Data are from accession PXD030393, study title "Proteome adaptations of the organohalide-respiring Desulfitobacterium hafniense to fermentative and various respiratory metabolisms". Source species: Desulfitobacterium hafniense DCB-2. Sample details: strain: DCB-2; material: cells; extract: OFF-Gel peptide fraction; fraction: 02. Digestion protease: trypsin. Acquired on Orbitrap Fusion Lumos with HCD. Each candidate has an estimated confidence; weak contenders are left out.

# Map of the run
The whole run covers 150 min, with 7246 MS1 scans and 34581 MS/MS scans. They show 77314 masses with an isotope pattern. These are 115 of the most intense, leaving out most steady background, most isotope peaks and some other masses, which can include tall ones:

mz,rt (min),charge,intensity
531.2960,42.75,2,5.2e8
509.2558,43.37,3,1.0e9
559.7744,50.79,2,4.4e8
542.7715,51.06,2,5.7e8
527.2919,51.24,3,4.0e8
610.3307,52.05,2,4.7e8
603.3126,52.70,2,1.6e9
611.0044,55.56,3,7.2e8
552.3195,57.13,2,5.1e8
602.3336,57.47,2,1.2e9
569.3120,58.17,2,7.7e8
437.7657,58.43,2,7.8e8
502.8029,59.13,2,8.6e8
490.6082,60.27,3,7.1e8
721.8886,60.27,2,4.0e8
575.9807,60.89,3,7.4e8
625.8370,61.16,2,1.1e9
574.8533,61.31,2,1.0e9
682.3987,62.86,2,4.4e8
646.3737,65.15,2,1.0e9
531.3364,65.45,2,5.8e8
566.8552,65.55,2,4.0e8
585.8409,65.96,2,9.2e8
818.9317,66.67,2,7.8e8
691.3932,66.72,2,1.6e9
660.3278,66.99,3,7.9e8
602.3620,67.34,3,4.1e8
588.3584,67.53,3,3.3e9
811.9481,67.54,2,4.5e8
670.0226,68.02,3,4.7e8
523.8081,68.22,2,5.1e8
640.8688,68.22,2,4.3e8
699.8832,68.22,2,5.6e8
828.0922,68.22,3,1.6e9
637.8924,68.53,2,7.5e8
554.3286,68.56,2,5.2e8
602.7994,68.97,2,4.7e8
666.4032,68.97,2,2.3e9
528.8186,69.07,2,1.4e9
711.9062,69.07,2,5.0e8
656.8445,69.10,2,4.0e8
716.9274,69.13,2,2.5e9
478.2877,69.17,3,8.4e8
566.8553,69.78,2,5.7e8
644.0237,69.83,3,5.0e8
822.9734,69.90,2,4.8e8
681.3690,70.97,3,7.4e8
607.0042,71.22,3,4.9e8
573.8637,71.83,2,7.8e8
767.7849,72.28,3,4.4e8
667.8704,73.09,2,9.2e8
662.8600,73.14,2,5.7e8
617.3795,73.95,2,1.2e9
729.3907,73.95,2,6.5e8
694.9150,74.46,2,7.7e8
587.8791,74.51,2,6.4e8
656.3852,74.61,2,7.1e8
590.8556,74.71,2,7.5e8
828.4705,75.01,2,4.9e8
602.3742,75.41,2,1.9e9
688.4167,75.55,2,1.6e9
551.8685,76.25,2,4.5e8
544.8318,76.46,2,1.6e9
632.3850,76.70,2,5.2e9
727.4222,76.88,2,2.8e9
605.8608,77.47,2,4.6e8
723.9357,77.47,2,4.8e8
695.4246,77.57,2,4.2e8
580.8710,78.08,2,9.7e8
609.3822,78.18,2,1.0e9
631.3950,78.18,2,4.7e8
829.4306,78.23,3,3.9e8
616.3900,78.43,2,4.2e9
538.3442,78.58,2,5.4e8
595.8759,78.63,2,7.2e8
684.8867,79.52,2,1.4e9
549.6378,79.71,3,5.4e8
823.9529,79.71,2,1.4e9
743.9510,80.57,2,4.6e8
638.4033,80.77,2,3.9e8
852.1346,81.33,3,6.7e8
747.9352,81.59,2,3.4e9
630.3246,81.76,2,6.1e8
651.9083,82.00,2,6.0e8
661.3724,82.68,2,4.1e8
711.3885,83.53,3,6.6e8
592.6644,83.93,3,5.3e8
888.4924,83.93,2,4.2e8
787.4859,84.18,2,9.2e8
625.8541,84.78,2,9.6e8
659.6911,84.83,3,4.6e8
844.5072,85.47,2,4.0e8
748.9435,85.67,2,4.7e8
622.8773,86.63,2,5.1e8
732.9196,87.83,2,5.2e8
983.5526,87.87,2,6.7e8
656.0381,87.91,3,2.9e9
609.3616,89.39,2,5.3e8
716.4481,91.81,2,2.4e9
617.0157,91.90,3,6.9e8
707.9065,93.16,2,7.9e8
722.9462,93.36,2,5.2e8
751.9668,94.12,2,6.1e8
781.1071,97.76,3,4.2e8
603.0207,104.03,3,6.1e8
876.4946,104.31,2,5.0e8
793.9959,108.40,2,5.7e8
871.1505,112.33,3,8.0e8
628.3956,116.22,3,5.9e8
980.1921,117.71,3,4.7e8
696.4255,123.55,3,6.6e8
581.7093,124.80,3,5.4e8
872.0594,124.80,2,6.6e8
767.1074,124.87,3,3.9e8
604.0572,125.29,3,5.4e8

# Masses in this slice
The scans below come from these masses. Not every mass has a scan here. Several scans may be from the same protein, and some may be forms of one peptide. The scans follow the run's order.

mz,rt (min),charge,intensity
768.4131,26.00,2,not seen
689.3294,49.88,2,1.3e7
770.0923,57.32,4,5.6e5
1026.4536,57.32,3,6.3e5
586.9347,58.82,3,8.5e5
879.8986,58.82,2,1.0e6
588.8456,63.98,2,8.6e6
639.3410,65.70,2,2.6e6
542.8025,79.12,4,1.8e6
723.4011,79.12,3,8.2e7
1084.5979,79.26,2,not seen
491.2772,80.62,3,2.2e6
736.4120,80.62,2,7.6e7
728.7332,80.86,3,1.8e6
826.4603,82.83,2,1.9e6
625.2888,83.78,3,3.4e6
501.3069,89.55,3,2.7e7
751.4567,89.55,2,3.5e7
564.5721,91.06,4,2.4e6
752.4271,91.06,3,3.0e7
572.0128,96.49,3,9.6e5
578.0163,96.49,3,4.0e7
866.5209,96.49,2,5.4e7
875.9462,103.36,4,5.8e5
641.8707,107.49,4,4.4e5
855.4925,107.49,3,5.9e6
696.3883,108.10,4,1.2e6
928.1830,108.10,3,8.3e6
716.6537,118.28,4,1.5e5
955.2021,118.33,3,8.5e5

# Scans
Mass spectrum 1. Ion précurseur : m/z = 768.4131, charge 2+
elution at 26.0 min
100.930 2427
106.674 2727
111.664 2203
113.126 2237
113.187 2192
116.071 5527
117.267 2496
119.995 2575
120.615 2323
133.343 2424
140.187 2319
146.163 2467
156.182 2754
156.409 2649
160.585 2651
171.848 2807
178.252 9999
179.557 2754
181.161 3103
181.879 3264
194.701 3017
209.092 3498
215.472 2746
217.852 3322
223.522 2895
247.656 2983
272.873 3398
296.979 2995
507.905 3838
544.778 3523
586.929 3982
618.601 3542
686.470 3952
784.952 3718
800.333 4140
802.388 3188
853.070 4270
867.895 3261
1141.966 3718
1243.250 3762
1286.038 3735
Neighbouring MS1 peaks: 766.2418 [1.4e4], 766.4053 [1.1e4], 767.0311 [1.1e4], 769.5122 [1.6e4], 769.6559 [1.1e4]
What each peak is: no ion series assigned
ID: no reliable match

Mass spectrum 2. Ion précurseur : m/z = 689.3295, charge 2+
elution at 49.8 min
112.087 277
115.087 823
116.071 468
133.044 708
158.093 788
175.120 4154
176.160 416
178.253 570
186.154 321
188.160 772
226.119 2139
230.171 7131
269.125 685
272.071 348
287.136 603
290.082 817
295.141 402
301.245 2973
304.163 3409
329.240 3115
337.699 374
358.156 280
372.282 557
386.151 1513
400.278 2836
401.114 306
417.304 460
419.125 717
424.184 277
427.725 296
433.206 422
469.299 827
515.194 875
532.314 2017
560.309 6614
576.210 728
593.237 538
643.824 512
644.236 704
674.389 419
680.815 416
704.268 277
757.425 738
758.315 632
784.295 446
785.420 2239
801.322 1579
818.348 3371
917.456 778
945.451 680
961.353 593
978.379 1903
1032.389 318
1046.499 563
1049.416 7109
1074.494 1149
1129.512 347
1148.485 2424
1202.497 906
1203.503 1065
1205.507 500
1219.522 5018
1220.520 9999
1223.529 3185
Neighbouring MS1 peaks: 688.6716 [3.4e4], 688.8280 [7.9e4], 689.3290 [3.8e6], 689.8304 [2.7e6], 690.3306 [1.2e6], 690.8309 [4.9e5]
What each peak is:
  175.12 y1
  304.16 y2
  433.21 y3
  593.24 y4
  818.35 y6
  978.38 y7
  1049.42 y8
  329.24 b1
  400.28 b2
  560.31 b3
  785.42 b5
  945.45 b6
  1074.49 b7
  158.09 y1-NH3
  287.14 y2-NH3
  576.21 y4-NH3
  704.27 y5-NH3
  801.32 y6-NH3
  961.35 y7-NH3
  1032.39 y8-NH3
  301.25 a1
  372.28 a2
  532.31 a3
  757.43 a5
  917.46 a6
  1046.50 a7
  680.82 precursor-NH3^2
  226.12 int. PQ
  272.07 int. C(cam)E-H2O
  290.08 int. C(cam)E
  386.15 int. C(cam)PQ
  401.11 int. C(cam)EE-H2O
  419.13 int. C(cam)EE
  515.19 int. PQC(cam)E
  644.24 int. PQC(cam)EE
  112.09 immonium R-NH3
  133.04 immonium C(cam)
  230.17 whole tag
ID: (tmt)-VAC(cam)PQC(cam)EER
Estimated probability: 0.99
From: Iron-sulfur cluster carrier protein (Dhaf_3049, B8G011)

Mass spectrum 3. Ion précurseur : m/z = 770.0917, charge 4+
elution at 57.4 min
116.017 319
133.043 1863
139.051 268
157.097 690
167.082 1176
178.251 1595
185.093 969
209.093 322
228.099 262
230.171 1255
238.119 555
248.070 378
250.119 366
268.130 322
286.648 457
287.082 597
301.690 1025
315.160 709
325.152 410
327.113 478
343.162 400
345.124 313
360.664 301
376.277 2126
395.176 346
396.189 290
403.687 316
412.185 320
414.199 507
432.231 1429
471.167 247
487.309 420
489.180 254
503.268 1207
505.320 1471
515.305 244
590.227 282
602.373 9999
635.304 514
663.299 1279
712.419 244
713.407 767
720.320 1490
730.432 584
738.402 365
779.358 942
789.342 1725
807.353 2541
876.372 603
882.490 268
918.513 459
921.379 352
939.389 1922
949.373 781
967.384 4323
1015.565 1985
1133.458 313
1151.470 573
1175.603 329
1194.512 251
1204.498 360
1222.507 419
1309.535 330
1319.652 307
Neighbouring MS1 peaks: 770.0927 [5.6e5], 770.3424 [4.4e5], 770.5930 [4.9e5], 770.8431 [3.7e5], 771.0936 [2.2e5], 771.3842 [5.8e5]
What each peak is:
  376.28 y1
  505.32 y2
  602.37 y3
  301.69 y3^2
  730.43 y4
  918.51 y6
  1015.57 y7
  1175.60 y8
  1319.65 y10
  432.23 b2
  503.27 b3
  663.30 b4
  720.32 b5
  807.35 b6
  967.38 b7
  1151.47 b9
  1222.51 b10
  1309.54 b11
  487.31 y2-H2O
  712.42 y4-H2O
  713.41 y4-NH3
  789.34 b6-H2O
  949.37 b7-H2O
  1133.46 b9-H2O
  1204.50 b10-H2O
  635.30 a4
  779.36 a6
  939.39 a7
  1194.51 a10
  157.10 int. PS-CO
  167.08 int. PS-H2O
  185.09 int. PS
  248.07 int. SC(cam)
  327.11 int. SC(cam)P-H2O
  343.16 int. PSAS
  345.12 int. SC(cam)P
  414.20 int. PSTQ
  590.23 int. PSASSC(cam)
  133.04 immonium C(cam)
  230.17 whole tag
ID: (tmt)-SDAC(cam)GSC(cam)PSASSC(cam)TTGSC(cam)PSTQPEK(tmt)
Estimated probability: 0.99
From: Iron-sulfur cluster carrier protein (Dhaf_3049, B8G011)

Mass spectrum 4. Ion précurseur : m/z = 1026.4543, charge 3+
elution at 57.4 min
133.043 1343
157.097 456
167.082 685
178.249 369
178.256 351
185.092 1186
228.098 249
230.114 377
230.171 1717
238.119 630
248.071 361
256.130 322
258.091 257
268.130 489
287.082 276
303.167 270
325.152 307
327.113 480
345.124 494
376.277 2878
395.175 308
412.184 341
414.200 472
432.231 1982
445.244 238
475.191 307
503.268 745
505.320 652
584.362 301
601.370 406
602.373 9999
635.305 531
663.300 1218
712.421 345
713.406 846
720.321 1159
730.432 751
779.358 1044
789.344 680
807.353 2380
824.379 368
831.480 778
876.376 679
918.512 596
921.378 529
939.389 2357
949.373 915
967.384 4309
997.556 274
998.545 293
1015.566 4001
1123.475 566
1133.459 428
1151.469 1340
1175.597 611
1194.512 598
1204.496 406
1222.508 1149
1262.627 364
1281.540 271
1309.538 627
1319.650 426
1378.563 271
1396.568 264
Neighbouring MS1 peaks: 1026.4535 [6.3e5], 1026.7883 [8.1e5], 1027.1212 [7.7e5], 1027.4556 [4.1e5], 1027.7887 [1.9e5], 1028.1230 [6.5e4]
The same neutral mass as scan 3, in a different charge state and at about the same time. Shared peaks include scan 3's y1, y2, y3, y4, y6, y7, y8 and y10.
What each peak is:
  376.28 y1
  505.32 y2
  602.37 y3
  730.43 y4
  831.48 y5
  918.51 y6
  1015.57 y7
  1175.60 y8
  1262.63 y9
  1319.65 y10
  432.23 b2
  503.27 b3
  663.30 b4
  720.32 b5
  807.35 b6
  967.38 b7
  1151.47 b9
  1222.51 b10
  1309.54 b11
  1396.57 b12
  584.36 y3-H2O
  712.42 y4-H2O
  713.41 y4-NH3
  997.56 y7-H2O
  998.55 y7-NH3
  789.34 b6-H2O
  949.37 b7-H2O
  1133.46 b9-H2O
  1204.50 b10-H2O
  1378.56 b12-H2O
  635.31 a4
  779.36 a6
  939.39 a7
  1123.48 a9
  1194.51 a10
  1281.54 a11
  157.10 int. PS-CO
  167.08 int. PS-H2O
  185.09 int. PS
  230.11 int. TQ
  238.12 int. PSA-H2O
  248.07 int. SC(cam)
  256.13 int. PSA
  258.09 int. C(cam)P
  327.11 int. SC(cam)P-H2O
  345.12 int. SC(cam)P
  414.20 int. PSTQ
  133.04 immonium C(cam)
  230.17 whole tag
ID: (tmt)-SDAC(cam)GSC(cam)PSASSC(cam)TTGSC(cam)PSTQPEK(tmt)
Estimated probability: 0.99
From: Iron-sulfur cluster carrier protein (Dhaf_3049, B8G011)

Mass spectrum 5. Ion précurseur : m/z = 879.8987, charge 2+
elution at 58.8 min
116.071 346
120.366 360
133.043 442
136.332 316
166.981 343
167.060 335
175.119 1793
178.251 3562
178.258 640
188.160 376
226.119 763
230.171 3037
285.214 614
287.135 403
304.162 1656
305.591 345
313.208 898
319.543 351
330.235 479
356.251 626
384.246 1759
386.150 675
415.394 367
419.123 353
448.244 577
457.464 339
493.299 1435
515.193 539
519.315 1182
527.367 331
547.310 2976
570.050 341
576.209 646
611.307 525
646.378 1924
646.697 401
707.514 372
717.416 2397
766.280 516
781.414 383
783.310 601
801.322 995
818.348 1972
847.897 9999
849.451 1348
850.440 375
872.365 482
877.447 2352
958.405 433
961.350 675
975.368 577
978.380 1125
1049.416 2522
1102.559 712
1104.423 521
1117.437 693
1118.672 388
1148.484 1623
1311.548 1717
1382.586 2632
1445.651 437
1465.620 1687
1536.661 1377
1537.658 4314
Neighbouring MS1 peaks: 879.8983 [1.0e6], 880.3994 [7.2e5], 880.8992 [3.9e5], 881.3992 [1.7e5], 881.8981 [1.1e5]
Against scan 2, the neutral mass is about 381.14 Da heavier. Shared peaks include that scan's y1, y2, y6, y7 and y8. Moved by the same mass: that scan's b2 to 781.41 (b5 here).
What each peak is:
  175.12 y1
  304.16 y2
  818.35 y6
  978.38 y7
  1049.42 y8
  1148.48 y9
  1311.55 y10
  1382.59 y11
  448.24 b2
  611.31 b3
  781.41 b5
  287.14 y2-NH3
  576.21 y4-NH3
  801.32 y6-NH3
  961.35 y7-NH3
  384.25 b2-CH4SO
  547.31 b3-CH4SO
  646.38 b4-CH4SO
  717.42 b5-CH4SO
  877.45 b6-CH4SO
  1102.56 b8-CH4SO
  847.90 precursor-CH4SO^2
  386.15 int. C(cam)PQ
  419.12 int. C(cam)EE
  515.19 int. PQC(cam)E
  133.04 immonium C(cam)
  230.17 whole tag
ID: (tmt)-M(ox)AYVAC(cam)PQC(cam)EER
Estimated probability: 0.99
From: Iron-sulfur cluster carrier protein (Dhaf_3049, B8G011)

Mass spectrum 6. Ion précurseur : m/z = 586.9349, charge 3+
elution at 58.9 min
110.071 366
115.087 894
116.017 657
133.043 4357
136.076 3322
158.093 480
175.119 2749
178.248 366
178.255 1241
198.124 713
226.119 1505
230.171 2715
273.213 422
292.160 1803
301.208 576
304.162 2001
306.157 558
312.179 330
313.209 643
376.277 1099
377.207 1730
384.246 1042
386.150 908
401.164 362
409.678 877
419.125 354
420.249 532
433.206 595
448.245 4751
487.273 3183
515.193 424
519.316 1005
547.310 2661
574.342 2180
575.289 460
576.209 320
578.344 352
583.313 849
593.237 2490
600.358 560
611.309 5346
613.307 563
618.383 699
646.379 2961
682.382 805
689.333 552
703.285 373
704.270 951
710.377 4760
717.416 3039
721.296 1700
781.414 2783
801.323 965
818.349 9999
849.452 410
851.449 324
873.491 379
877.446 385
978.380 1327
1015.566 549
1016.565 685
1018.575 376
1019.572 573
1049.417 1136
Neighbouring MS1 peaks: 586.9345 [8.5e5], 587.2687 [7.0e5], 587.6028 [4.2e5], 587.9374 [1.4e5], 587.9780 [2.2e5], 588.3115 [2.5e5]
Same neutral mass as scan 5, at another charge and at about the same time. Recurring here: that scan's b2, b3, b5, y1, y2, y6, y7 and y8.
What each peak is:
  175.12 y1
  304.16 y2
  433.21 y3
  593.24 y4
  721.30 y5
  818.35 y6
  409.68 y6^2
  978.38 y7
  1049.42 y8
  377.21 b1
  448.25 b2
  611.31 b3
  710.38 b4
  781.41 b5
  158.09 y1-NH3
  576.21 y4-NH3
  703.29 y5-H2O
  704.27 y5-NH3
  801.32 y6-NH3
  401.16 y6-NH3^2
  384.25 b2-CH4SO
  547.31 b3-CH4SO
  646.38 b4-CH4SO
  717.42 b5-CH4SO
  877.45 b6-CH4SO
  420.25 a2
  583.31 a3
  682.38 a4
  198.12 int. PQ-CO
  226.12 int. PQ
  386.15 int. C(cam)PQ
  419.13 int. C(cam)EE
  515.19 int. PQC(cam)E
  133.04 immonium C(cam)
  136.08 immonium Y
  230.17 whole tag
ID: (tmt)-M(ox)AYVAC(cam)PQC(cam)EER
Estimated probability: 0.99
From: Iron-sulfur cluster carrier protein (Dhaf_3049, B8G011)

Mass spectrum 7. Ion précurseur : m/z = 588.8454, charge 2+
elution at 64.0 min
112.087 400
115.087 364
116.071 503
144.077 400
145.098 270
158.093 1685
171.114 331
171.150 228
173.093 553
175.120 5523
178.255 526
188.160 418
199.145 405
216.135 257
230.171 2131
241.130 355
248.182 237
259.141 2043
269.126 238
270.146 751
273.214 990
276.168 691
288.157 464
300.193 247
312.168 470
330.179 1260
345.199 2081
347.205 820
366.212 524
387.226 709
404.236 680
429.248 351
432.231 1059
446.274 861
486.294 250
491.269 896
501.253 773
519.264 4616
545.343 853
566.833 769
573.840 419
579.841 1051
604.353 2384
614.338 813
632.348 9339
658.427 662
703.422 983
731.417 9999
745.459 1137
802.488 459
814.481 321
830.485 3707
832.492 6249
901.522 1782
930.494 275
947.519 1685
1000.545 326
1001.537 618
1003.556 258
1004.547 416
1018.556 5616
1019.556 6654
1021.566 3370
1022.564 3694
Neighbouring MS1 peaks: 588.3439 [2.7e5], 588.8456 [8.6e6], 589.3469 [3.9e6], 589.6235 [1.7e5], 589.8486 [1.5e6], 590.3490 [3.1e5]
What each peak is:
  175.12 y1
  276.17 y2
  347.21 y3
  446.27 y4
  545.34 y5
  658.43 y6
  745.46 y7
  832.49 y8
  345.20 b1
  432.23 b2
  519.26 b3
  632.35 b4
  731.42 b5
  830.49 b6
  901.52 b7
  158.09 y1-NH3
  259.14 y2-NH3
  330.18 y3-NH3
  429.25 y4-NH3
  814.48 y8-H2O
  501.25 b3-H2O
  614.34 b4-H2O
  404.24 a2
  491.27 a3
  604.35 a4
  703.42 a5
  802.49 a6
  579.84 precursor-H2O^2
  145.10 int. AT-CO
  171.11 int. VA
  171.15 int. VV-CO
  173.09 int. AT
  199.15 int. VV
  270.15 int. SSI-H2O
  288.16 int. SSI
  300.19 int. SIV
  387.23 int. SSIV
  112.09 immonium R-NH3
  230.17 whole tag
ID: (tmt)-DSSIVVATR
Estimated probability: 0.99
From: Phosphate acyltransferase (plsX, B8FRS7)

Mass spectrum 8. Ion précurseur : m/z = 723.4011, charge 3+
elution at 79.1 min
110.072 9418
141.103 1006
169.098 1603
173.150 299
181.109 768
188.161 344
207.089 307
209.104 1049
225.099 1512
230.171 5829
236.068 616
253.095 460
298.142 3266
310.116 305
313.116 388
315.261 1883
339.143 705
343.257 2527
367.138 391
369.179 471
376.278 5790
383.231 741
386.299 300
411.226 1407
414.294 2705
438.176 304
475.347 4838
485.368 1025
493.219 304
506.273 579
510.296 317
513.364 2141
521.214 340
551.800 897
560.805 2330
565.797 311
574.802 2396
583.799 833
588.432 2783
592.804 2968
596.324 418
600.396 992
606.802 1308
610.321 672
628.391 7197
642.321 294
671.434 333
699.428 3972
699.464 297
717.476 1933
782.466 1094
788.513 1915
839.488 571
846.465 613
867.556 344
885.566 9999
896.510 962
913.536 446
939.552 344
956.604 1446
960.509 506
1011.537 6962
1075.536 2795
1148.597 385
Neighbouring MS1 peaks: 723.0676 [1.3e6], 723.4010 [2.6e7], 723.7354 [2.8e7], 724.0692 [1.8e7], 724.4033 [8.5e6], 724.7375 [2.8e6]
What each peak is:
  376.28 y1
  475.35 y2
  588.43 y3
  717.48 y4
  788.51 y5
  885.57 y6
  956.60 y7
  343.26 b1
  414.29 b2
  513.36 b3
  628.39 b4
  699.43 b5
  846.47 b6
  960.51 b8
  1075.54 b9
  606.80 b10^2
  642.32 b11^2
  699.46 y4-H2O
  867.56 y6-H2O
  782.47 b6-CH4SO
  839.49 b7-CH4SO
  896.51 b8-CH4SO
  1011.54 b9-CH4SO
  1148.60 b10-CH4SO
  315.26 a1
  386.30 a2
  485.37 a3
  600.40 a4
  671.43 a5
  141.10 int. AP-CO
  169.10 int. AP
  181.11 int. HA-CO
  209.10 int. HA
  225.10 int. DH-CO
  253.10 int. DH
  298.14 int. PAE
  310.12 int. GDH
  367.14 int. GGDH
  369.18 int. APAE
  411.23 int. PAEI
  510.30 int. PAEIV
  110.07 immonium H
  230.17 whole tag
ID: (tmt)-IAVDAM(ox)GGDHAPAEIVK(tmt)
Estimated probability: 0.99
From: Phosphate acyltransferase (plsX, B8FRS7)

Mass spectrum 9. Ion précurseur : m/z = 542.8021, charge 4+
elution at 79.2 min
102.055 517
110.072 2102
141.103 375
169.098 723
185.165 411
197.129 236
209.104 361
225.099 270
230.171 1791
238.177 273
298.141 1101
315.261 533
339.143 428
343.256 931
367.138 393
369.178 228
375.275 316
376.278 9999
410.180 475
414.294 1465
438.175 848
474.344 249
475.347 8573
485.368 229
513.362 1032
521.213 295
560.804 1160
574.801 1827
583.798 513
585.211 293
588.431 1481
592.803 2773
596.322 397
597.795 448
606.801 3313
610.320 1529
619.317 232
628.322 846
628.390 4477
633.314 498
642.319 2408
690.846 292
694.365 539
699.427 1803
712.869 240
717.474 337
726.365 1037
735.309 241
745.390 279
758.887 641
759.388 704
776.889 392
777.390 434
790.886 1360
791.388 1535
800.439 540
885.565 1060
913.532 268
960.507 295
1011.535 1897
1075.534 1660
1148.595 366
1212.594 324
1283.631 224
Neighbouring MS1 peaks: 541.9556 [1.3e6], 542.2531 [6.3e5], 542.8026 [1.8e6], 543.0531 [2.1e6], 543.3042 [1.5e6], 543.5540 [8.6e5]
The same neutral mass as scan 8, at another charge and at about the same time. Shared peaks include scan 8's b9, b10^2, b11^2, y1, y2, y3, y4 and y6.
What each peak is:
  376.28 y1
  475.35 y2
  238.18 y2^2
  588.43 y3
  717.47 y4
  885.57 y6
  343.26 b1
  414.29 b2
  513.36 b3
  628.39 b4
  699.43 b5
  960.51 b8
  1075.53 b9
  1212.59 b10
  606.80 b10^2
  1283.63 b11
  642.32 b11^2
  690.85 b12^2
  726.37 b13^2
  790.89 b14^2
  1011.54 b9-CH4SO
  1148.60 b10-CH4SO
  597.80 b10-H2O^2
  633.31 b11-H2O^2
  315.26 a1
  485.37 a3
  141.10 int. AP-CO
  169.10 int. AP
  209.10 int. HA
  298.14 int. PAE
  367.14 int. GGDH
  369.18 int. APAE
  102.06 immonium E
  110.07 immonium H
  230.17 whole tag
  791.39 b14^2 M+1
ID: (tmt)-IAVDAM(ox)GGDHAPAEIVK(tmt)
Estimated probability: 0.99
From: Phosphate acyltransferase (plsX, B8FRS7)

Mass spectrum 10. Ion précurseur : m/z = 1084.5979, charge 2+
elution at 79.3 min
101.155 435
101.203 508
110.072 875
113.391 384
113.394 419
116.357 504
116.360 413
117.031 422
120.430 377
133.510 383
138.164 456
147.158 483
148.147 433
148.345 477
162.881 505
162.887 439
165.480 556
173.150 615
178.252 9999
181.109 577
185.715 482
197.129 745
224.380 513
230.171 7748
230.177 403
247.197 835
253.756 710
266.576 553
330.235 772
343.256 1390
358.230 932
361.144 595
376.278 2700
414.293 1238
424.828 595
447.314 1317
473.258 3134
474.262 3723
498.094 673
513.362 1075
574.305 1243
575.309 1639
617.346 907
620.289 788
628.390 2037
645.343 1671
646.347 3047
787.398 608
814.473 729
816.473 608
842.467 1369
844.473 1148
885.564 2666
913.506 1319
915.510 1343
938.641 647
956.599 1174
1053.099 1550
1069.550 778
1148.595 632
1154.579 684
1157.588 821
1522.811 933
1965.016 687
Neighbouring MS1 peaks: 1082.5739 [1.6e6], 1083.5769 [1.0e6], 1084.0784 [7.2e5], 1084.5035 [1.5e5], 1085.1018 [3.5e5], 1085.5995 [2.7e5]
The same neutral mass as scan 8, at another charge and at about the same time. Shared peaks include scan 8's b1, b2, b3, b4, y1, y6 and y7.
What each peak is:
  376.28 y1
  885.56 y6
  956.60 y7
  343.26 b1
  414.29 b2
  513.36 b3
  628.39 b4
  1148.60 b10-CH4SO
  110.07 immonium H
  230.17 whole tag
ID: (tmt)-IAVDAM(ox)GGDHAPAEIVK(tmt)
Estimated probability: 0.90
From: Phosphate acyltransferase (plsX, B8FRS7)

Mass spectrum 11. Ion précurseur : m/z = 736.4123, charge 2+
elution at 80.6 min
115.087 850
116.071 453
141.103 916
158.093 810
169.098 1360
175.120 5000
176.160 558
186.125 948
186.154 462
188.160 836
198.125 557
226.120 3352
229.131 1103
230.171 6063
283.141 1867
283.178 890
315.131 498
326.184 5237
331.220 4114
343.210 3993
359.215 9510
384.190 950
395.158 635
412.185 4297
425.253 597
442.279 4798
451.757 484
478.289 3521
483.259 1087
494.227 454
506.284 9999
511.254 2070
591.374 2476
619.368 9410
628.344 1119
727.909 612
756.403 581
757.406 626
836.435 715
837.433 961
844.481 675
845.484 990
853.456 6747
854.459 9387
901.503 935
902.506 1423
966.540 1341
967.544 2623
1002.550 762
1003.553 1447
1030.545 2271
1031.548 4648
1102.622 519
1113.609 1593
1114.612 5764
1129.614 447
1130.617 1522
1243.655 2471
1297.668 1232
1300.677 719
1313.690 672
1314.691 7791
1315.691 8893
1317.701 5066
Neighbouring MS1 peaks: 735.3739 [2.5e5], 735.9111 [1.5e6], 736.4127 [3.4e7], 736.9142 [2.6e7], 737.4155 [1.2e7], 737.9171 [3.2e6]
What each peak is:
  175.12 y1
  343.21 y3
  442.28 y4
  628.34 y6
  756.40 y7
  853.46 y8
  966.54 y9
  1113.61 y10
  359.22 b1
  506.28 b2
  619.37 b3
  844.48 b5
  901.50 b6
  1030.55 b7
  1129.61 b8
  158.09 y1-NH3
  229.13 y2-NH3
  326.18 y3-NH3
  425.25 y4-NH3
  836.44 y8-NH3
  331.22 a1
  478.29 a2
  591.37 a3
  1002.55 a7
  141.10 int. PA-CO
  169.10 int. PA
  198.13 int. PQ-CO
  226.12 int. PQ
  283.14 int. PQG
  315.13 int. QGE
  412.19 int. PQGE
  511.25 int. PQGEV
  230.17 whole tag
ID: (tmt)-EFLPQGEVPAR
Estimated probability: 0.99
From: Phosphate acyltransferase (plsX, B8FRS7)

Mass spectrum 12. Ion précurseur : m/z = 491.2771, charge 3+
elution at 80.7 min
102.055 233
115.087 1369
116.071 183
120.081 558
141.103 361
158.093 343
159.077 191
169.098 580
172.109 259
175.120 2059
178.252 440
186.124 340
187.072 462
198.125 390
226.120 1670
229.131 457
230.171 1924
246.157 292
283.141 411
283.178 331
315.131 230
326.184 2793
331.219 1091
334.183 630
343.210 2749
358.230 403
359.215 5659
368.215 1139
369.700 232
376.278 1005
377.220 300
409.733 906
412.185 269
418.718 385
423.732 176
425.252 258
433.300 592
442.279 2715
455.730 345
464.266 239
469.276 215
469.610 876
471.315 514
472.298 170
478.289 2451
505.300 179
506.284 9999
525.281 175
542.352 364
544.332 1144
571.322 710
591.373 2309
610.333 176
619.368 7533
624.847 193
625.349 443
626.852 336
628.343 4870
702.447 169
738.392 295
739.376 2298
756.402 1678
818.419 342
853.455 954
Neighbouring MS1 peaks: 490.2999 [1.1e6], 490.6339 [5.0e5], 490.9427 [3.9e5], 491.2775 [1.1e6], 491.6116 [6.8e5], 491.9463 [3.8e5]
Same neutral mass as scan 11, at another charge and at about the same time. Shared peaks include that scan's b2, b3, y1, y3, y4, y6, y7 and y8.
What each peak is:
  175.12 y1
  246.16 y2
  343.21 y3
  172.11 y3^2
  442.28 y4
  571.32 y5
  628.34 y6
  756.40 y7
  853.46 y8
  359.22 b1
  506.28 b2
  619.37 b3
  158.09 y1-NH3
  229.13 y2-NH3
  326.18 y3-NH3
  425.25 y4-NH3
  610.33 y6-H2O
  738.39 y7-H2O
  739.38 y7-NH3
  369.70 y7-H2O^2
  418.72 y8-NH3^2
  331.22 a1
  478.29 a2
  591.37 a3
  141.10 int. PA-CO
  159.08 int. GE-CO
  169.10 int. PA
  187.07 int. GE
  198.13 int. PQ-CO
  226.12 int. PQ
  283.14 int. PQG
  315.13 int. QGE
  412.19 int. PQGE
  102.06 immonium E
  120.08 immonium F
  230.17 whole tag
ID: (tmt)-EFLPQGEVPAR
Estimated probability: 0.99
From: Phosphate acyltransferase (plsX, B8FRS7)

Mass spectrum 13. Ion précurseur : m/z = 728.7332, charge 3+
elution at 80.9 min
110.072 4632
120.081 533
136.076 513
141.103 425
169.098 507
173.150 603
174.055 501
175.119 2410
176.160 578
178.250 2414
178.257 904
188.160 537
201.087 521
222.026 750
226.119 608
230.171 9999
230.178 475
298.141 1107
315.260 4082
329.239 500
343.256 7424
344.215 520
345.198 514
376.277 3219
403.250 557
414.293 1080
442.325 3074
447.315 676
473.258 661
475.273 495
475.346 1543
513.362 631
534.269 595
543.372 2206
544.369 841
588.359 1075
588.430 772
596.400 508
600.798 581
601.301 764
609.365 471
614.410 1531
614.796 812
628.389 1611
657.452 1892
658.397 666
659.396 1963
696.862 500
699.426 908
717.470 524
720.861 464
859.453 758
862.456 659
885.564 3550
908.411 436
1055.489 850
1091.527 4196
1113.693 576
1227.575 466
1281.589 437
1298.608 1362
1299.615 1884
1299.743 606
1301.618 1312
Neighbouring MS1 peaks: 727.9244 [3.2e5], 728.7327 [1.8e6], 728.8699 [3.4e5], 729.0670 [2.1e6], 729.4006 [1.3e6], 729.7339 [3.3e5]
Relative to scan 8, this peptide measures about 16.00 Da heavier. Shared peaks include that scan's b3, b4, b5, y1, y2, y3, y4 and y6. Moved by the same mass, divided by the ion's charge: scan 8's b6 to 862.46, b9 to 1091.53, b10^2 to 614.80.
What each peak is:
  376.28 y1
  475.35 y2
  588.43 y3
  717.47 y4
  885.56 y6
  343.26 b1
  414.29 b2
  513.36 b3
  628.39 b4
  699.43 b5
  862.46 b6
  1091.53 b9
  614.80 b10^2
  1299.62 b11
  315.26 a1
  141.10 int. AP-CO
  169.10 int. AP
  201.09 int. AE
  298.14 int. PAE
  110.07 immonium H
  230.17 whole tag
ID: (tmt)-IAVDAM(diox)GGDHAPAEIVK(tmt)
Estimated probability: 0.90
From: Phosphate acyltransferase (plsX, B8FRS7)

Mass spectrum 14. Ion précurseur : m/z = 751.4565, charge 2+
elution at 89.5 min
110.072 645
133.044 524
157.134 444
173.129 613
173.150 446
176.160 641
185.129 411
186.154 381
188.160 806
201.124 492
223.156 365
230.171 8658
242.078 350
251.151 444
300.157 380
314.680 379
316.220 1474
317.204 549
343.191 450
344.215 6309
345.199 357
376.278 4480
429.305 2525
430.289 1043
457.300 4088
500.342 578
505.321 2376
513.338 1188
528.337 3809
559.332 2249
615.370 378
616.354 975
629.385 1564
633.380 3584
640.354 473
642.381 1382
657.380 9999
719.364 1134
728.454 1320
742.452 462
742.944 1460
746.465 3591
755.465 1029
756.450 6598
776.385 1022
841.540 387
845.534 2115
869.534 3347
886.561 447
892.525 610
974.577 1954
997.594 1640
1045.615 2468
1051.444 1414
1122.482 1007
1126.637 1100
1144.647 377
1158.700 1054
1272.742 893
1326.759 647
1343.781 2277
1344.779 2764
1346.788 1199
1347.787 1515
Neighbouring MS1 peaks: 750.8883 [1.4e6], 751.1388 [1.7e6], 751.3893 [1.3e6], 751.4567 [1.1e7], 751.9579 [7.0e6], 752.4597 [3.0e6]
What each peak is:
  376.28 y1
  505.32 y2
  633.38 y3
  746.47 y4
  845.53 y5
  974.58 y6
  1045.62 y7
  1158.70 y8
  344.22 b1
  457.30 b2
  528.34 b3
  657.38 b4
  756.45 b5
  869.53 b6
  997.59 b7
  1126.64 b8
  615.37 y3-H2O
  616.35 y3-NH3
  728.45 y4-H2O
  640.35 b4-NH3
  316.22 a1
  429.31 a2
  500.34 a3
  629.39 a4
  841.54 a6
  742.45 precursor-H2O^2
  742.94 precursor-NH3^2
  157.13 int. LA-CO
  185.13 int. LA
  300.16 int. AEV
  230.17 whole tag
ID: (tmt)-NLAEVIQEK(tmt)
Estimated probability: 0.99
From: Iron-sulfur cluster carrier protein (Dhaf_3049, B8G011)

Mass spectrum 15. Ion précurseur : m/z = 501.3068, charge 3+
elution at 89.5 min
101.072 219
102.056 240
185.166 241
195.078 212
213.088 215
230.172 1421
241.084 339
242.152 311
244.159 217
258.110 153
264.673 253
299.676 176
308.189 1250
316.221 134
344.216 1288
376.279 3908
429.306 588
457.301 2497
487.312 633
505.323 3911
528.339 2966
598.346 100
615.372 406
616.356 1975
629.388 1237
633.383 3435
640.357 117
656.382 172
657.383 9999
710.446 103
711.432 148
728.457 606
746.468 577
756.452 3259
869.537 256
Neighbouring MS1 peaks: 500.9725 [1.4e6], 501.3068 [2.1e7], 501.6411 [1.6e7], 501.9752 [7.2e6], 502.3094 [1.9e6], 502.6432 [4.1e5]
Same neutral mass as scan 14, in a different charge state and at about the same time. Recurring here: that scan's b3, b4, b5, b6, y1, y2, y3 and y4.
What each peak is:
  376.28 y1
  505.32 y2
  633.38 y3
  746.47 y4
  344.22 b1
  457.30 b2
  528.34 b3
  657.38 b4
  756.45 b5
  869.54 b6
  487.31 y2-H2O
  244.16 y2-H2O^2
  615.37 y3-H2O
  616.36 y3-NH3
  308.19 y3-H2O^2
  728.46 y4-H2O
  640.36 b4-NH3
  316.22 a1
  429.31 a2
  629.39 a4
  242.15 int. IQ
  258.11 int. QE
  101.07 immonium Q
  102.06 immonium E
  230.17 whole tag
ID: (tmt)-NLAEVIQEK(tmt)
Estimated probability: 0.99
From: Iron-sulfur cluster carrier protein (Dhaf_3049, B8G011)

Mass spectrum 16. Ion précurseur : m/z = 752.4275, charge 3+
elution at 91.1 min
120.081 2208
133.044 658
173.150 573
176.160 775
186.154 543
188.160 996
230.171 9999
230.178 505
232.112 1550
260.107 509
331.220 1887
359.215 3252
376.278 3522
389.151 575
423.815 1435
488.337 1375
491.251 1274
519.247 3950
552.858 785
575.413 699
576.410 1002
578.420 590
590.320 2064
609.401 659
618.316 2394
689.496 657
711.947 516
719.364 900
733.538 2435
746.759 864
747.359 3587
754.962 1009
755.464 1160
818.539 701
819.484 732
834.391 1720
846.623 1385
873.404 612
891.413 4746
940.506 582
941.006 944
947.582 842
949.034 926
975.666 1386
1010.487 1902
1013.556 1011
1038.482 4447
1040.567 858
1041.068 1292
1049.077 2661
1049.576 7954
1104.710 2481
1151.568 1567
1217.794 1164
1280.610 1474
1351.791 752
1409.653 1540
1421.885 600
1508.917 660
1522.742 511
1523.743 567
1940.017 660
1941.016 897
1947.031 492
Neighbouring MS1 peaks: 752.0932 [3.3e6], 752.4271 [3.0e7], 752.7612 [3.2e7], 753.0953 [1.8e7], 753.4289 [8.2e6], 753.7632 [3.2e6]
What each peak is:
  376.28 y1
  733.54 y2
  846.62 y3
  423.82 y3^2
  975.67 y4
  488.34 y4^2
  1104.71 y5
  552.86 y5^2
  1217.79 y6
  609.40 y6^2
  1421.89 y8
  1508.92 y9
  754.96 y9^2
  819.48 y10^2
  949.03 y12^2
  359.22 b1
  519.25 b2
  618.32 b3
  747.36 b4
  834.39 b5
  891.41 b6
  1038.48 b7
  1151.57 b8
  1280.61 b9
  1409.65 b10
  1522.74 b11
  940.51 b12^2
  873.40 b6-H2O
  331.22 a1
  491.25 a2
  590.32 a3
  719.36 a4
  1010.49 a7
  746.76 precursor-NH3^3
  232.11 int. C(cam)V-CO
  260.11 int. C(cam)V
  389.15 int. C(cam)VE
  120.08 immonium F
  133.04 immonium C(cam)
  230.17 whole tag
  755.46 y9^2 M+1
  941.01 b12^2 M+1
  1523.74 b11 M+1
ID: (tmt)-EC(cam)VESGFIEEIK(tmt)K(tmt)
Estimated probability: 0.99
From: Phosphate acyltransferase (plsX, B8FRS7)

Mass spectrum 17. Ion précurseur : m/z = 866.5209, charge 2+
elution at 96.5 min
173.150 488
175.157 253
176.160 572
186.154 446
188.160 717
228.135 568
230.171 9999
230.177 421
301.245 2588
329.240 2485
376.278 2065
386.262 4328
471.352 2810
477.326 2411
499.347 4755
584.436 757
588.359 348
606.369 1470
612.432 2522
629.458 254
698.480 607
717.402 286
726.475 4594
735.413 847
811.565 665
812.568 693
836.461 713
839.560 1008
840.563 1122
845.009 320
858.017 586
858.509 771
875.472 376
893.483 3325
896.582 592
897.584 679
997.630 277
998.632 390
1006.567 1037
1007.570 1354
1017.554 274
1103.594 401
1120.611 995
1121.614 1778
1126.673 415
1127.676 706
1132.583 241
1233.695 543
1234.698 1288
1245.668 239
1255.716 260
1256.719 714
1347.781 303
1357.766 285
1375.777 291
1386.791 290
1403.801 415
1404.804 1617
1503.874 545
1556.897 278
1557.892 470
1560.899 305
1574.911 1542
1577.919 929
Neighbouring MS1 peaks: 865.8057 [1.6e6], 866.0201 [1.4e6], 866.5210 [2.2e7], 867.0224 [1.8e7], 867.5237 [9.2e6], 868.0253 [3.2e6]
What each peak is:
  376.28 y1
  477.33 y2
  606.37 y3
  735.41 y4
  836.46 y5
  893.48 y6
  1006.57 y7
  1120.61 y8
  1233.70 y9
  1403.80 y11
  329.24 b1
  386.26 b2
  499.35 b3
  612.43 b4
  726.48 b5
  839.56 b6
  896.58 b7
  997.63 b8
  1126.67 b9
  1255.72 b10
  588.36 y3-H2O
  717.40 y4-H2O
  875.47 y6-H2O
  1103.59 y8-NH3
  301.25 a1
  471.35 a3
  584.44 a4
  698.48 a5
  811.57 a6
  228.14 int. LN
  230.17 whole tag
  812.57 a6 M+1
  897.58 b7 M+1
ID: (tmt)-VGLLNIGTEETK(tmt)
Estimated probability: 0.99
From: Phosphate acyltransferase (plsX, B8FRS7)

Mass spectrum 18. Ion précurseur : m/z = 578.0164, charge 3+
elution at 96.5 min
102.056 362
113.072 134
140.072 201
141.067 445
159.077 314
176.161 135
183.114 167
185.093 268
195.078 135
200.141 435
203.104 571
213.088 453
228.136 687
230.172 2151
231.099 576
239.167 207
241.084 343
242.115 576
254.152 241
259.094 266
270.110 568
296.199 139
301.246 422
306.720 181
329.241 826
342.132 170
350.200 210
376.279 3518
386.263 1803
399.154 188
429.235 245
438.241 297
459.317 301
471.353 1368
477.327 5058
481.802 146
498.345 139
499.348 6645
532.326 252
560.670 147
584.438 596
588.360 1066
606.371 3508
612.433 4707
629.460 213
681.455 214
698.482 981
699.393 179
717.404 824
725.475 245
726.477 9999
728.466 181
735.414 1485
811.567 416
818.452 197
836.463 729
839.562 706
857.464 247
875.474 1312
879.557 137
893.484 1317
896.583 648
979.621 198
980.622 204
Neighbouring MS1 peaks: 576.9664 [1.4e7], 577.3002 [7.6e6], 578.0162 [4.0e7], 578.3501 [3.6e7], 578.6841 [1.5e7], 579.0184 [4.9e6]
Same neutral mass as scan 17, at another charge and at about the same time. Shared peaks include that scan's b6, b7, y1, y2, y3, y4, y5 and y6.
What each peak is:
  376.28 y1
  477.33 y2
  239.17 y2^2
  606.37 y3
  735.41 y4
  836.46 y5
  893.48 y6
  329.24 b1
  386.26 b2
  499.35 b3
  612.43 b4
  726.48 b5
  839.56 b6
  896.58 b7
  459.32 y2-H2O
  588.36 y3-H2O
  717.40 y4-H2O
  818.45 y5-H2O
  875.47 y6-H2O
  438.24 y6-H2O^2
  879.56 b7-NH3
  979.62 b8-H2O
  301.25 a1
  471.35 a3
  584.44 a4
  698.48 a5
  811.57 a6
  141.07 int. GT-H2O
  159.08 int. GT
  200.14 int. LN-CO
  203.10 int. TE-CO
  213.09 int. TE-H2O
  228.14 int. LN
  231.10 int. TE
  241.08 int. EE-H2O
  259.09 int. EE
  102.06 immonium E
  230.17 whole tag
  980.62 b8-H2O M+1
ID: (tmt)-VGLLNIGTEETK(tmt)
Estimated probability: 0.99
From: Phosphate acyltransferase (plsX, B8FRS7)

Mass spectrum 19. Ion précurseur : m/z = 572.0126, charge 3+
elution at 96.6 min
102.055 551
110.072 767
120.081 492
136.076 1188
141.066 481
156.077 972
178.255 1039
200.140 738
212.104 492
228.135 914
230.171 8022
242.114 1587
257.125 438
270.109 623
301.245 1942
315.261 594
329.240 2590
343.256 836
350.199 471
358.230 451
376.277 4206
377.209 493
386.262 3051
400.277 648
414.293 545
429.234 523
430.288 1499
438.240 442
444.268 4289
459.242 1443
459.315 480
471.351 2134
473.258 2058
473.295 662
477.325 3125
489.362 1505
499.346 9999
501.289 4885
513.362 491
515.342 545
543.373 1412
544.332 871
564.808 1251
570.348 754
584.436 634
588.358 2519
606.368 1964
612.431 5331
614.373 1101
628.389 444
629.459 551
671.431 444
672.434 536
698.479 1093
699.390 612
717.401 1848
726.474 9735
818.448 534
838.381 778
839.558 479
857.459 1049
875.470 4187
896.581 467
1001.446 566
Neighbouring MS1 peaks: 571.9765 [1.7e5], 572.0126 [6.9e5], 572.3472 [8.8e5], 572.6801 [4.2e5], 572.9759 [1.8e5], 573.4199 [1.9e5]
What each peak is:
  376.28 y1
  477.33 y2
  606.37 y3
  717.40 y4
  818.45 y5
  875.47 y6
  438.24 y6^2
  329.24 b1
  386.26 b2
  499.35 b3
  612.43 b4
  726.47 b5
  839.56 b6
  896.58 b7
  459.32 y2-H2O
  588.36 y3-H2O
  699.39 y4-H2O
  350.20 y4-H2O^2
  857.46 y6-H2O
  429.23 y6-H2O^2
  301.25 a1
  471.35 a3
  584.44 a4
  698.48 a5
  200.14 int. LN-CO
  228.14 int. LN
  270.11 int. GTE(-h2o)
  102.06 immonium E
  230.17 whole tag
ID: (tmt)-VGLLNIGTE(-h2o)ETK(tmt)
Estimated probability: 0.45
Competing matches: (tmt)-VGLLNIGTEE(-h2o)TK(tmt), 0.35
Positional isomers that this scan does not fully resolve.
From: Phosphate acyltransferase (plsX, B8FRS7)

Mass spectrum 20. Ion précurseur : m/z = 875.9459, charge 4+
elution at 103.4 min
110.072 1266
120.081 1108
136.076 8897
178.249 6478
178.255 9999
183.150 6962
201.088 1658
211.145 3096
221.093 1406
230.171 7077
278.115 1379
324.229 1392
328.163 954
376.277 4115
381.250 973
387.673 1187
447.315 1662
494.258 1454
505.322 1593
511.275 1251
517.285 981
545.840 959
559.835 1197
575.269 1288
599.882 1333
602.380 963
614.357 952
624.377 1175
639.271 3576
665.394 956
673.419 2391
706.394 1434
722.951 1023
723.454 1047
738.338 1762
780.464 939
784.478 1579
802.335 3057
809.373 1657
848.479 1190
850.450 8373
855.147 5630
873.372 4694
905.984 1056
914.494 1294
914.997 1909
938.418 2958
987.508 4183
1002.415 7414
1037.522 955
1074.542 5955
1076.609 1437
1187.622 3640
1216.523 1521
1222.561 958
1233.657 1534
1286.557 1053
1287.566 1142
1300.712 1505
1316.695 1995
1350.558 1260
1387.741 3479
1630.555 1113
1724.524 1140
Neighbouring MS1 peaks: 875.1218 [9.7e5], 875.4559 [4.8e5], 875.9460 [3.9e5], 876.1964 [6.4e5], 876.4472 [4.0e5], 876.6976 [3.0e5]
What each peak is:
  376.28 y1
  505.32 y2
  706.39 y4
  850.45 y6
  987.51 y7
  494.26 y7^2
  1074.54 y8
  1187.62 y9
  1300.71 y10
  1387.74 y11
  914.49 y16^2
  639.27 b3
  802.34 b4
  873.37 b5
  1002.42 b6
  1350.56 b10
  905.98 y16-NH3^2
  575.27 b3-CH4SO
  738.34 b4-CH4SO
  809.37 b5-CH4SO
  938.42 b6-CH4SO
  1286.56 b10-CH4SO
  183.15 int. PL-CO
  201.09 int. AE
  211.15 int. PL
  221.09 int. YG
  278.12 int. YGG
  324.23 int. PLL
  328.16 int. GVNG
  381.25 int. PLLG
  110.07 immonium H
  136.08 immonium Y
  230.17 whole tag
  915.00 y16^2 M+1
  1287.57 b10-CH4SO M+1
ID: (tmt)-M(ox)M(ox)DYAEYGGAPLLGVNGISIISHGSSNEK(tmt)
Estimated probability: 0.99
From: Phosphate acyltransferase (plsX, B8FRS7)

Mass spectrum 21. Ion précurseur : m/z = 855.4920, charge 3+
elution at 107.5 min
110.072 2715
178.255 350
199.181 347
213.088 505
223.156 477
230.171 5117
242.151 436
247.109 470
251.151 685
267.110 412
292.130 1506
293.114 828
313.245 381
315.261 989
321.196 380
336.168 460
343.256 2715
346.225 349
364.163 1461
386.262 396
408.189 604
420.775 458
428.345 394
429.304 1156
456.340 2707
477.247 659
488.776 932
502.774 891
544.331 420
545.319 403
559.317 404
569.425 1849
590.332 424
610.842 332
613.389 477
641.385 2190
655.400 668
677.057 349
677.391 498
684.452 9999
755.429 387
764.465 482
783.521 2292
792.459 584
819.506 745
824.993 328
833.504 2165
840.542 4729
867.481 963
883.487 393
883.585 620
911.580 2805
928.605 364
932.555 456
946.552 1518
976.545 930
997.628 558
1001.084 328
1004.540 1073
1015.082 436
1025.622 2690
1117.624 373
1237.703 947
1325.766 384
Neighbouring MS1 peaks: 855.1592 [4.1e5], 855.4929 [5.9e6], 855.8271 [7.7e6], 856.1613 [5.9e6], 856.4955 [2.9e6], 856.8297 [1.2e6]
What each peak is:
  343.26 b1
  456.34 b2
  569.43 b3
  684.45 b4
  783.52 b5
  840.54 b6
  911.58 b7
  1025.62 b8
  1237.70 b10
  833.50 b12^2
  946.55 b14^2
  1015.08 b15^2
  292.13 y2-H2O
  293.11 y2-NH3
  824.99 b12-NH3^2
  315.26 a1
  428.35 a2
  883.59 a7
  997.63 a8
  213.09 int. PD
  223.16 int. HL-CO
  242.15 int. LQ
  251.15 int. HL
  267.11 int. EH
  364.16 int. PEH
  429.30 int. AK(tmt)
  477.25 int. PEHL
  544.33 int. DAK(tmt)
  590.33 int. PEHLL
  641.39 int. PDAK(tmt)
  655.40 int. AK(tmt)PE
  867.48 int. PDAK(tmt)PE
  110.07 immonium H
  230.17 whole tag
ID: (tmt)-LLLDVGANPDAK(tmt)PEHLLQY
Estimated probability: 0.99
From: Phosphate acyltransferase (plsX, B8FRS7)

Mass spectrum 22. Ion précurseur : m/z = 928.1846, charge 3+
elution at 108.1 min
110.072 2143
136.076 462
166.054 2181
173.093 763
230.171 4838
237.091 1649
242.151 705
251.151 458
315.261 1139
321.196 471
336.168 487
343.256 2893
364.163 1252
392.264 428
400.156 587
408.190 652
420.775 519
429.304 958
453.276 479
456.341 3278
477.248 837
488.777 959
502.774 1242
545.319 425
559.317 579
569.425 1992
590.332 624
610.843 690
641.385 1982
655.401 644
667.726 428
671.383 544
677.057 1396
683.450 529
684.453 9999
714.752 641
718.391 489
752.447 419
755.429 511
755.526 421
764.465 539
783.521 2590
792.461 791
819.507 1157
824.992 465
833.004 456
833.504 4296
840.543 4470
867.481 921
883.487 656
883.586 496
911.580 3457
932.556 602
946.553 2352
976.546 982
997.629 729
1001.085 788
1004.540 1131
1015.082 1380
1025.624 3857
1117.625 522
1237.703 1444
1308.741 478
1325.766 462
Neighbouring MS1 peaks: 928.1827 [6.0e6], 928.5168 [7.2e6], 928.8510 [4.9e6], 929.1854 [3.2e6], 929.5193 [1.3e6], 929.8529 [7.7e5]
Relative to scan 21, this peptide measures about 218.08 Da heavier. Shared peaks include that scan's b5, b6, b7, b8, b10, b12^2, b14^2 and b15^2.
What each peak is:
  166.05 y1
  237.09 y2
  400.16 y3
  343.26 b1
  456.34 b2
  569.43 b3
  684.45 b4
  783.52 b5
  840.54 b6
  911.58 b7
  1025.62 b8
  1237.70 b10
  1308.74 b11
  833.50 b12^2
  946.55 b14^2
  1015.08 b15^2
  173.09 y2-CH4SO
  824.99 b12-NH3^2
  315.26 a1
  755.53 a5
  883.59 a7
  997.63 a8
  242.15 int. LQ
  251.15 int. HL
  364.16 int. PEH
  429.30 int. AK(tmt)
  477.25 int. PEHL
  590.33 int. PEHLL
  641.39 int. PDAK(tmt)
  655.40 int. AK(tmt)PE
  718.39 int. PEHLLQ
  867.48 int. PDAK(tmt)PE
  110.07 immonium H
  136.08 immonium Y
  230.17 whole tag
ID: (tmt)-LLLDVGANPDAK(tmt)PEHLLQYAM(ox)
Estimated probability: 0.99
From: Phosphate acyltransferase (plsX, B8FRS7)

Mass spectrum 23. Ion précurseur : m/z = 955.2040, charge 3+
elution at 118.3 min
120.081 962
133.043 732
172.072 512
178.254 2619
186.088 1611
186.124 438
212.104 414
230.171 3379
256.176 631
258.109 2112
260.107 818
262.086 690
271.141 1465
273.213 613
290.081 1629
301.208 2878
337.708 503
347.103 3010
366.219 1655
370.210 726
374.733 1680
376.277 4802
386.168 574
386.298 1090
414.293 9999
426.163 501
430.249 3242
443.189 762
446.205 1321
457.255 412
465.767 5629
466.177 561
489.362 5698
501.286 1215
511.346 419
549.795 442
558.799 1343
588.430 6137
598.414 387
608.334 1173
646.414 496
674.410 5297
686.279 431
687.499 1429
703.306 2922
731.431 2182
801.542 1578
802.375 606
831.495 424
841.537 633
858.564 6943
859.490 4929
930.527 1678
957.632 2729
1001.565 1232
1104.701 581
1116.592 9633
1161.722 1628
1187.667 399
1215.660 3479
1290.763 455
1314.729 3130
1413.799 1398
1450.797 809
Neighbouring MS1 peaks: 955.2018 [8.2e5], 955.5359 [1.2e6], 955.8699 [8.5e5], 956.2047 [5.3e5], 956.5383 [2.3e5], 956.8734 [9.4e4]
What each peak is:
  376.28 y1
  489.36 y2
  588.43 y3
  687.50 y4
  801.54 y5
  858.56 y6
  957.63 y7
  1104.70 y8
  1161.72 y9
  1290.76 y10
  1450.80 y11
  301.21 b1
  414.29 b2
  511.35 b3
  674.41 b4
  731.43 b5
  859.49 b6
  930.53 b7
  1001.57 b8
  1116.59 b9
  1215.66 b10
  1314.73 b11
  1413.80 b12
  841.54 y6-NH3
  273.21 a1
  386.30 a2
  646.41 a4
  831.50 a6
  1187.67 a10
  172.07 int. GN
  186.09 int. GQ
  258.11 int. AAD
  260.11 int. VC(cam)
  262.09 int. C(cam)E-CO
  271.14 int. QAA
  290.08 int. C(cam)E
  347.10 int. C(cam)EG
  370.21 int. VGNV
  386.17 int. QAAD
  446.21 int. PYGQ
  120.08 immonium F
  133.04 immonium C(cam)
  230.17 whole tag
ID: (tmt)-AIPYGQAADVVVC(cam)EGFVGNVVLK(tmt)
Estimated probability: 0.99
From: Phosphate acyltransferase (plsX, B8FRS7)

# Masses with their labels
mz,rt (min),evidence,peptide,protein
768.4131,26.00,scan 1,unknown,-
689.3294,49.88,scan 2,(tmt)-VAC(cam)PQC(cam)EER,Iron-sulfur cluster carrier protein (B8G011)
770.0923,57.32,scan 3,(tmt)-SDAC(cam)GSC(cam)PSASSC(cam)TTGSC(cam)PSTQPEK(tmt),Iron-sulfur cluster carrier protein (B8G011)
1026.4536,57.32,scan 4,(tmt)-SDAC(cam)GSC(cam)PSASSC(cam)TTGSC(cam)PSTQPEK(tmt),Iron-sulfur cluster carrier protein (B8G011)
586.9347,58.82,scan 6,(tmt)-M(ox)AYVAC(cam)PQC(cam)EER,Iron-sulfur cluster carrier protein (B8G011)
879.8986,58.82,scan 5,(tmt)-M(ox)AYVAC(cam)PQC(cam)EER,Iron-sulfur cluster carrier protein (B8G011)
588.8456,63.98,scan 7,(tmt)-DSSIVVATR,plsX
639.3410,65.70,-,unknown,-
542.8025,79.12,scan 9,(tmt)-IAVDAM(ox)GGDHAPAEIVK(tmt),plsX
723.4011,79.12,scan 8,(tmt)-IAVDAM(ox)GGDHAPAEIVK(tmt),plsX
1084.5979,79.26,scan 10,(tmt)-IAVDAM(ox)GGDHAPAEIVK(tmt),plsX
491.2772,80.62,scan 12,(tmt)-EFLPQGEVPAR,plsX
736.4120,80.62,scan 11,(tmt)-EFLPQGEVPAR,plsX
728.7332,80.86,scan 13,(tmt)-IAVDAM(diox)GGDHAPAEIVK(tmt),plsX
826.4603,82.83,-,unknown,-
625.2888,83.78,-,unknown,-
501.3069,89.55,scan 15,(tmt)-NLAEVIQEK(tmt),Iron-sulfur cluster carrier protein (B8G011)
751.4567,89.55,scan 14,(tmt)-NLAEVIQEK(tmt),Iron-sulfur cluster carrier protein (B8G011)
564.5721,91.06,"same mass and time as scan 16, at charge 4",(tmt)-EC(cam)VESGFIEEIK(tmt)K(tmt),plsX
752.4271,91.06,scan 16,(tmt)-EC(cam)VESGFIEEIK(tmt)K(tmt),plsX
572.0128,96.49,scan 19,(tmt)-VGLLNIGTE(-h2o)ETK(tmt) (site uncertain),plsX
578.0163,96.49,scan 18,(tmt)-VGLLNIGTEETK(tmt),plsX
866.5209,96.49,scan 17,(tmt)-VGLLNIGTEETK(tmt),plsX
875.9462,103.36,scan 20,(tmt)-M(ox)M(ox)DYAEYGGAPLLGVNGISIISHGSSNEK(tmt),plsX
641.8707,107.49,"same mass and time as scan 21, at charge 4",(tmt)-LLLDVGANPDAK(tmt)PEHLLQY,plsX
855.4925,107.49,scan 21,(tmt)-LLLDVGANPDAK(tmt)PEHLLQY,plsX
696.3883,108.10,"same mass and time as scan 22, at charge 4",(tmt)-LLLDVGANPDAK(tmt)PEHLLQYAM(ox),plsX
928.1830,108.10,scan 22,(tmt)-LLLDVGANPDAK(tmt)PEHLLQYAM(ox),plsX
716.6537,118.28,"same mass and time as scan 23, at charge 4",(tmt)-AIPYGQAADVVVC(cam)EGFVGNVVLK(tmt),plsX
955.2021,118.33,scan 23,(tmt)-AIPYGQAADVVVC(cam)EGFVGNVVLK(tmt),plsX

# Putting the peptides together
- Scans 2, 3, 4, 5, 6, 14 and 15: 4 peptides of Iron-sulfur cluster carrier protein (Dhaf_3049, B8G011). These scans cover residues 2-26, 207-218 and 271-279 of its 281 residues.
- Scans 7, 8, 9, 10, 11, 12, 13, 16, 17, 18, 19, 20, 21, 22 and 23: 9 peptides of Phosphate acyltransferase (plsX, B8FRS7). These scans cover residues 3-19, 43-53, 78-86, 136-156, 173-184, 211-233, 273-301 and 312-324 of its 334 residues.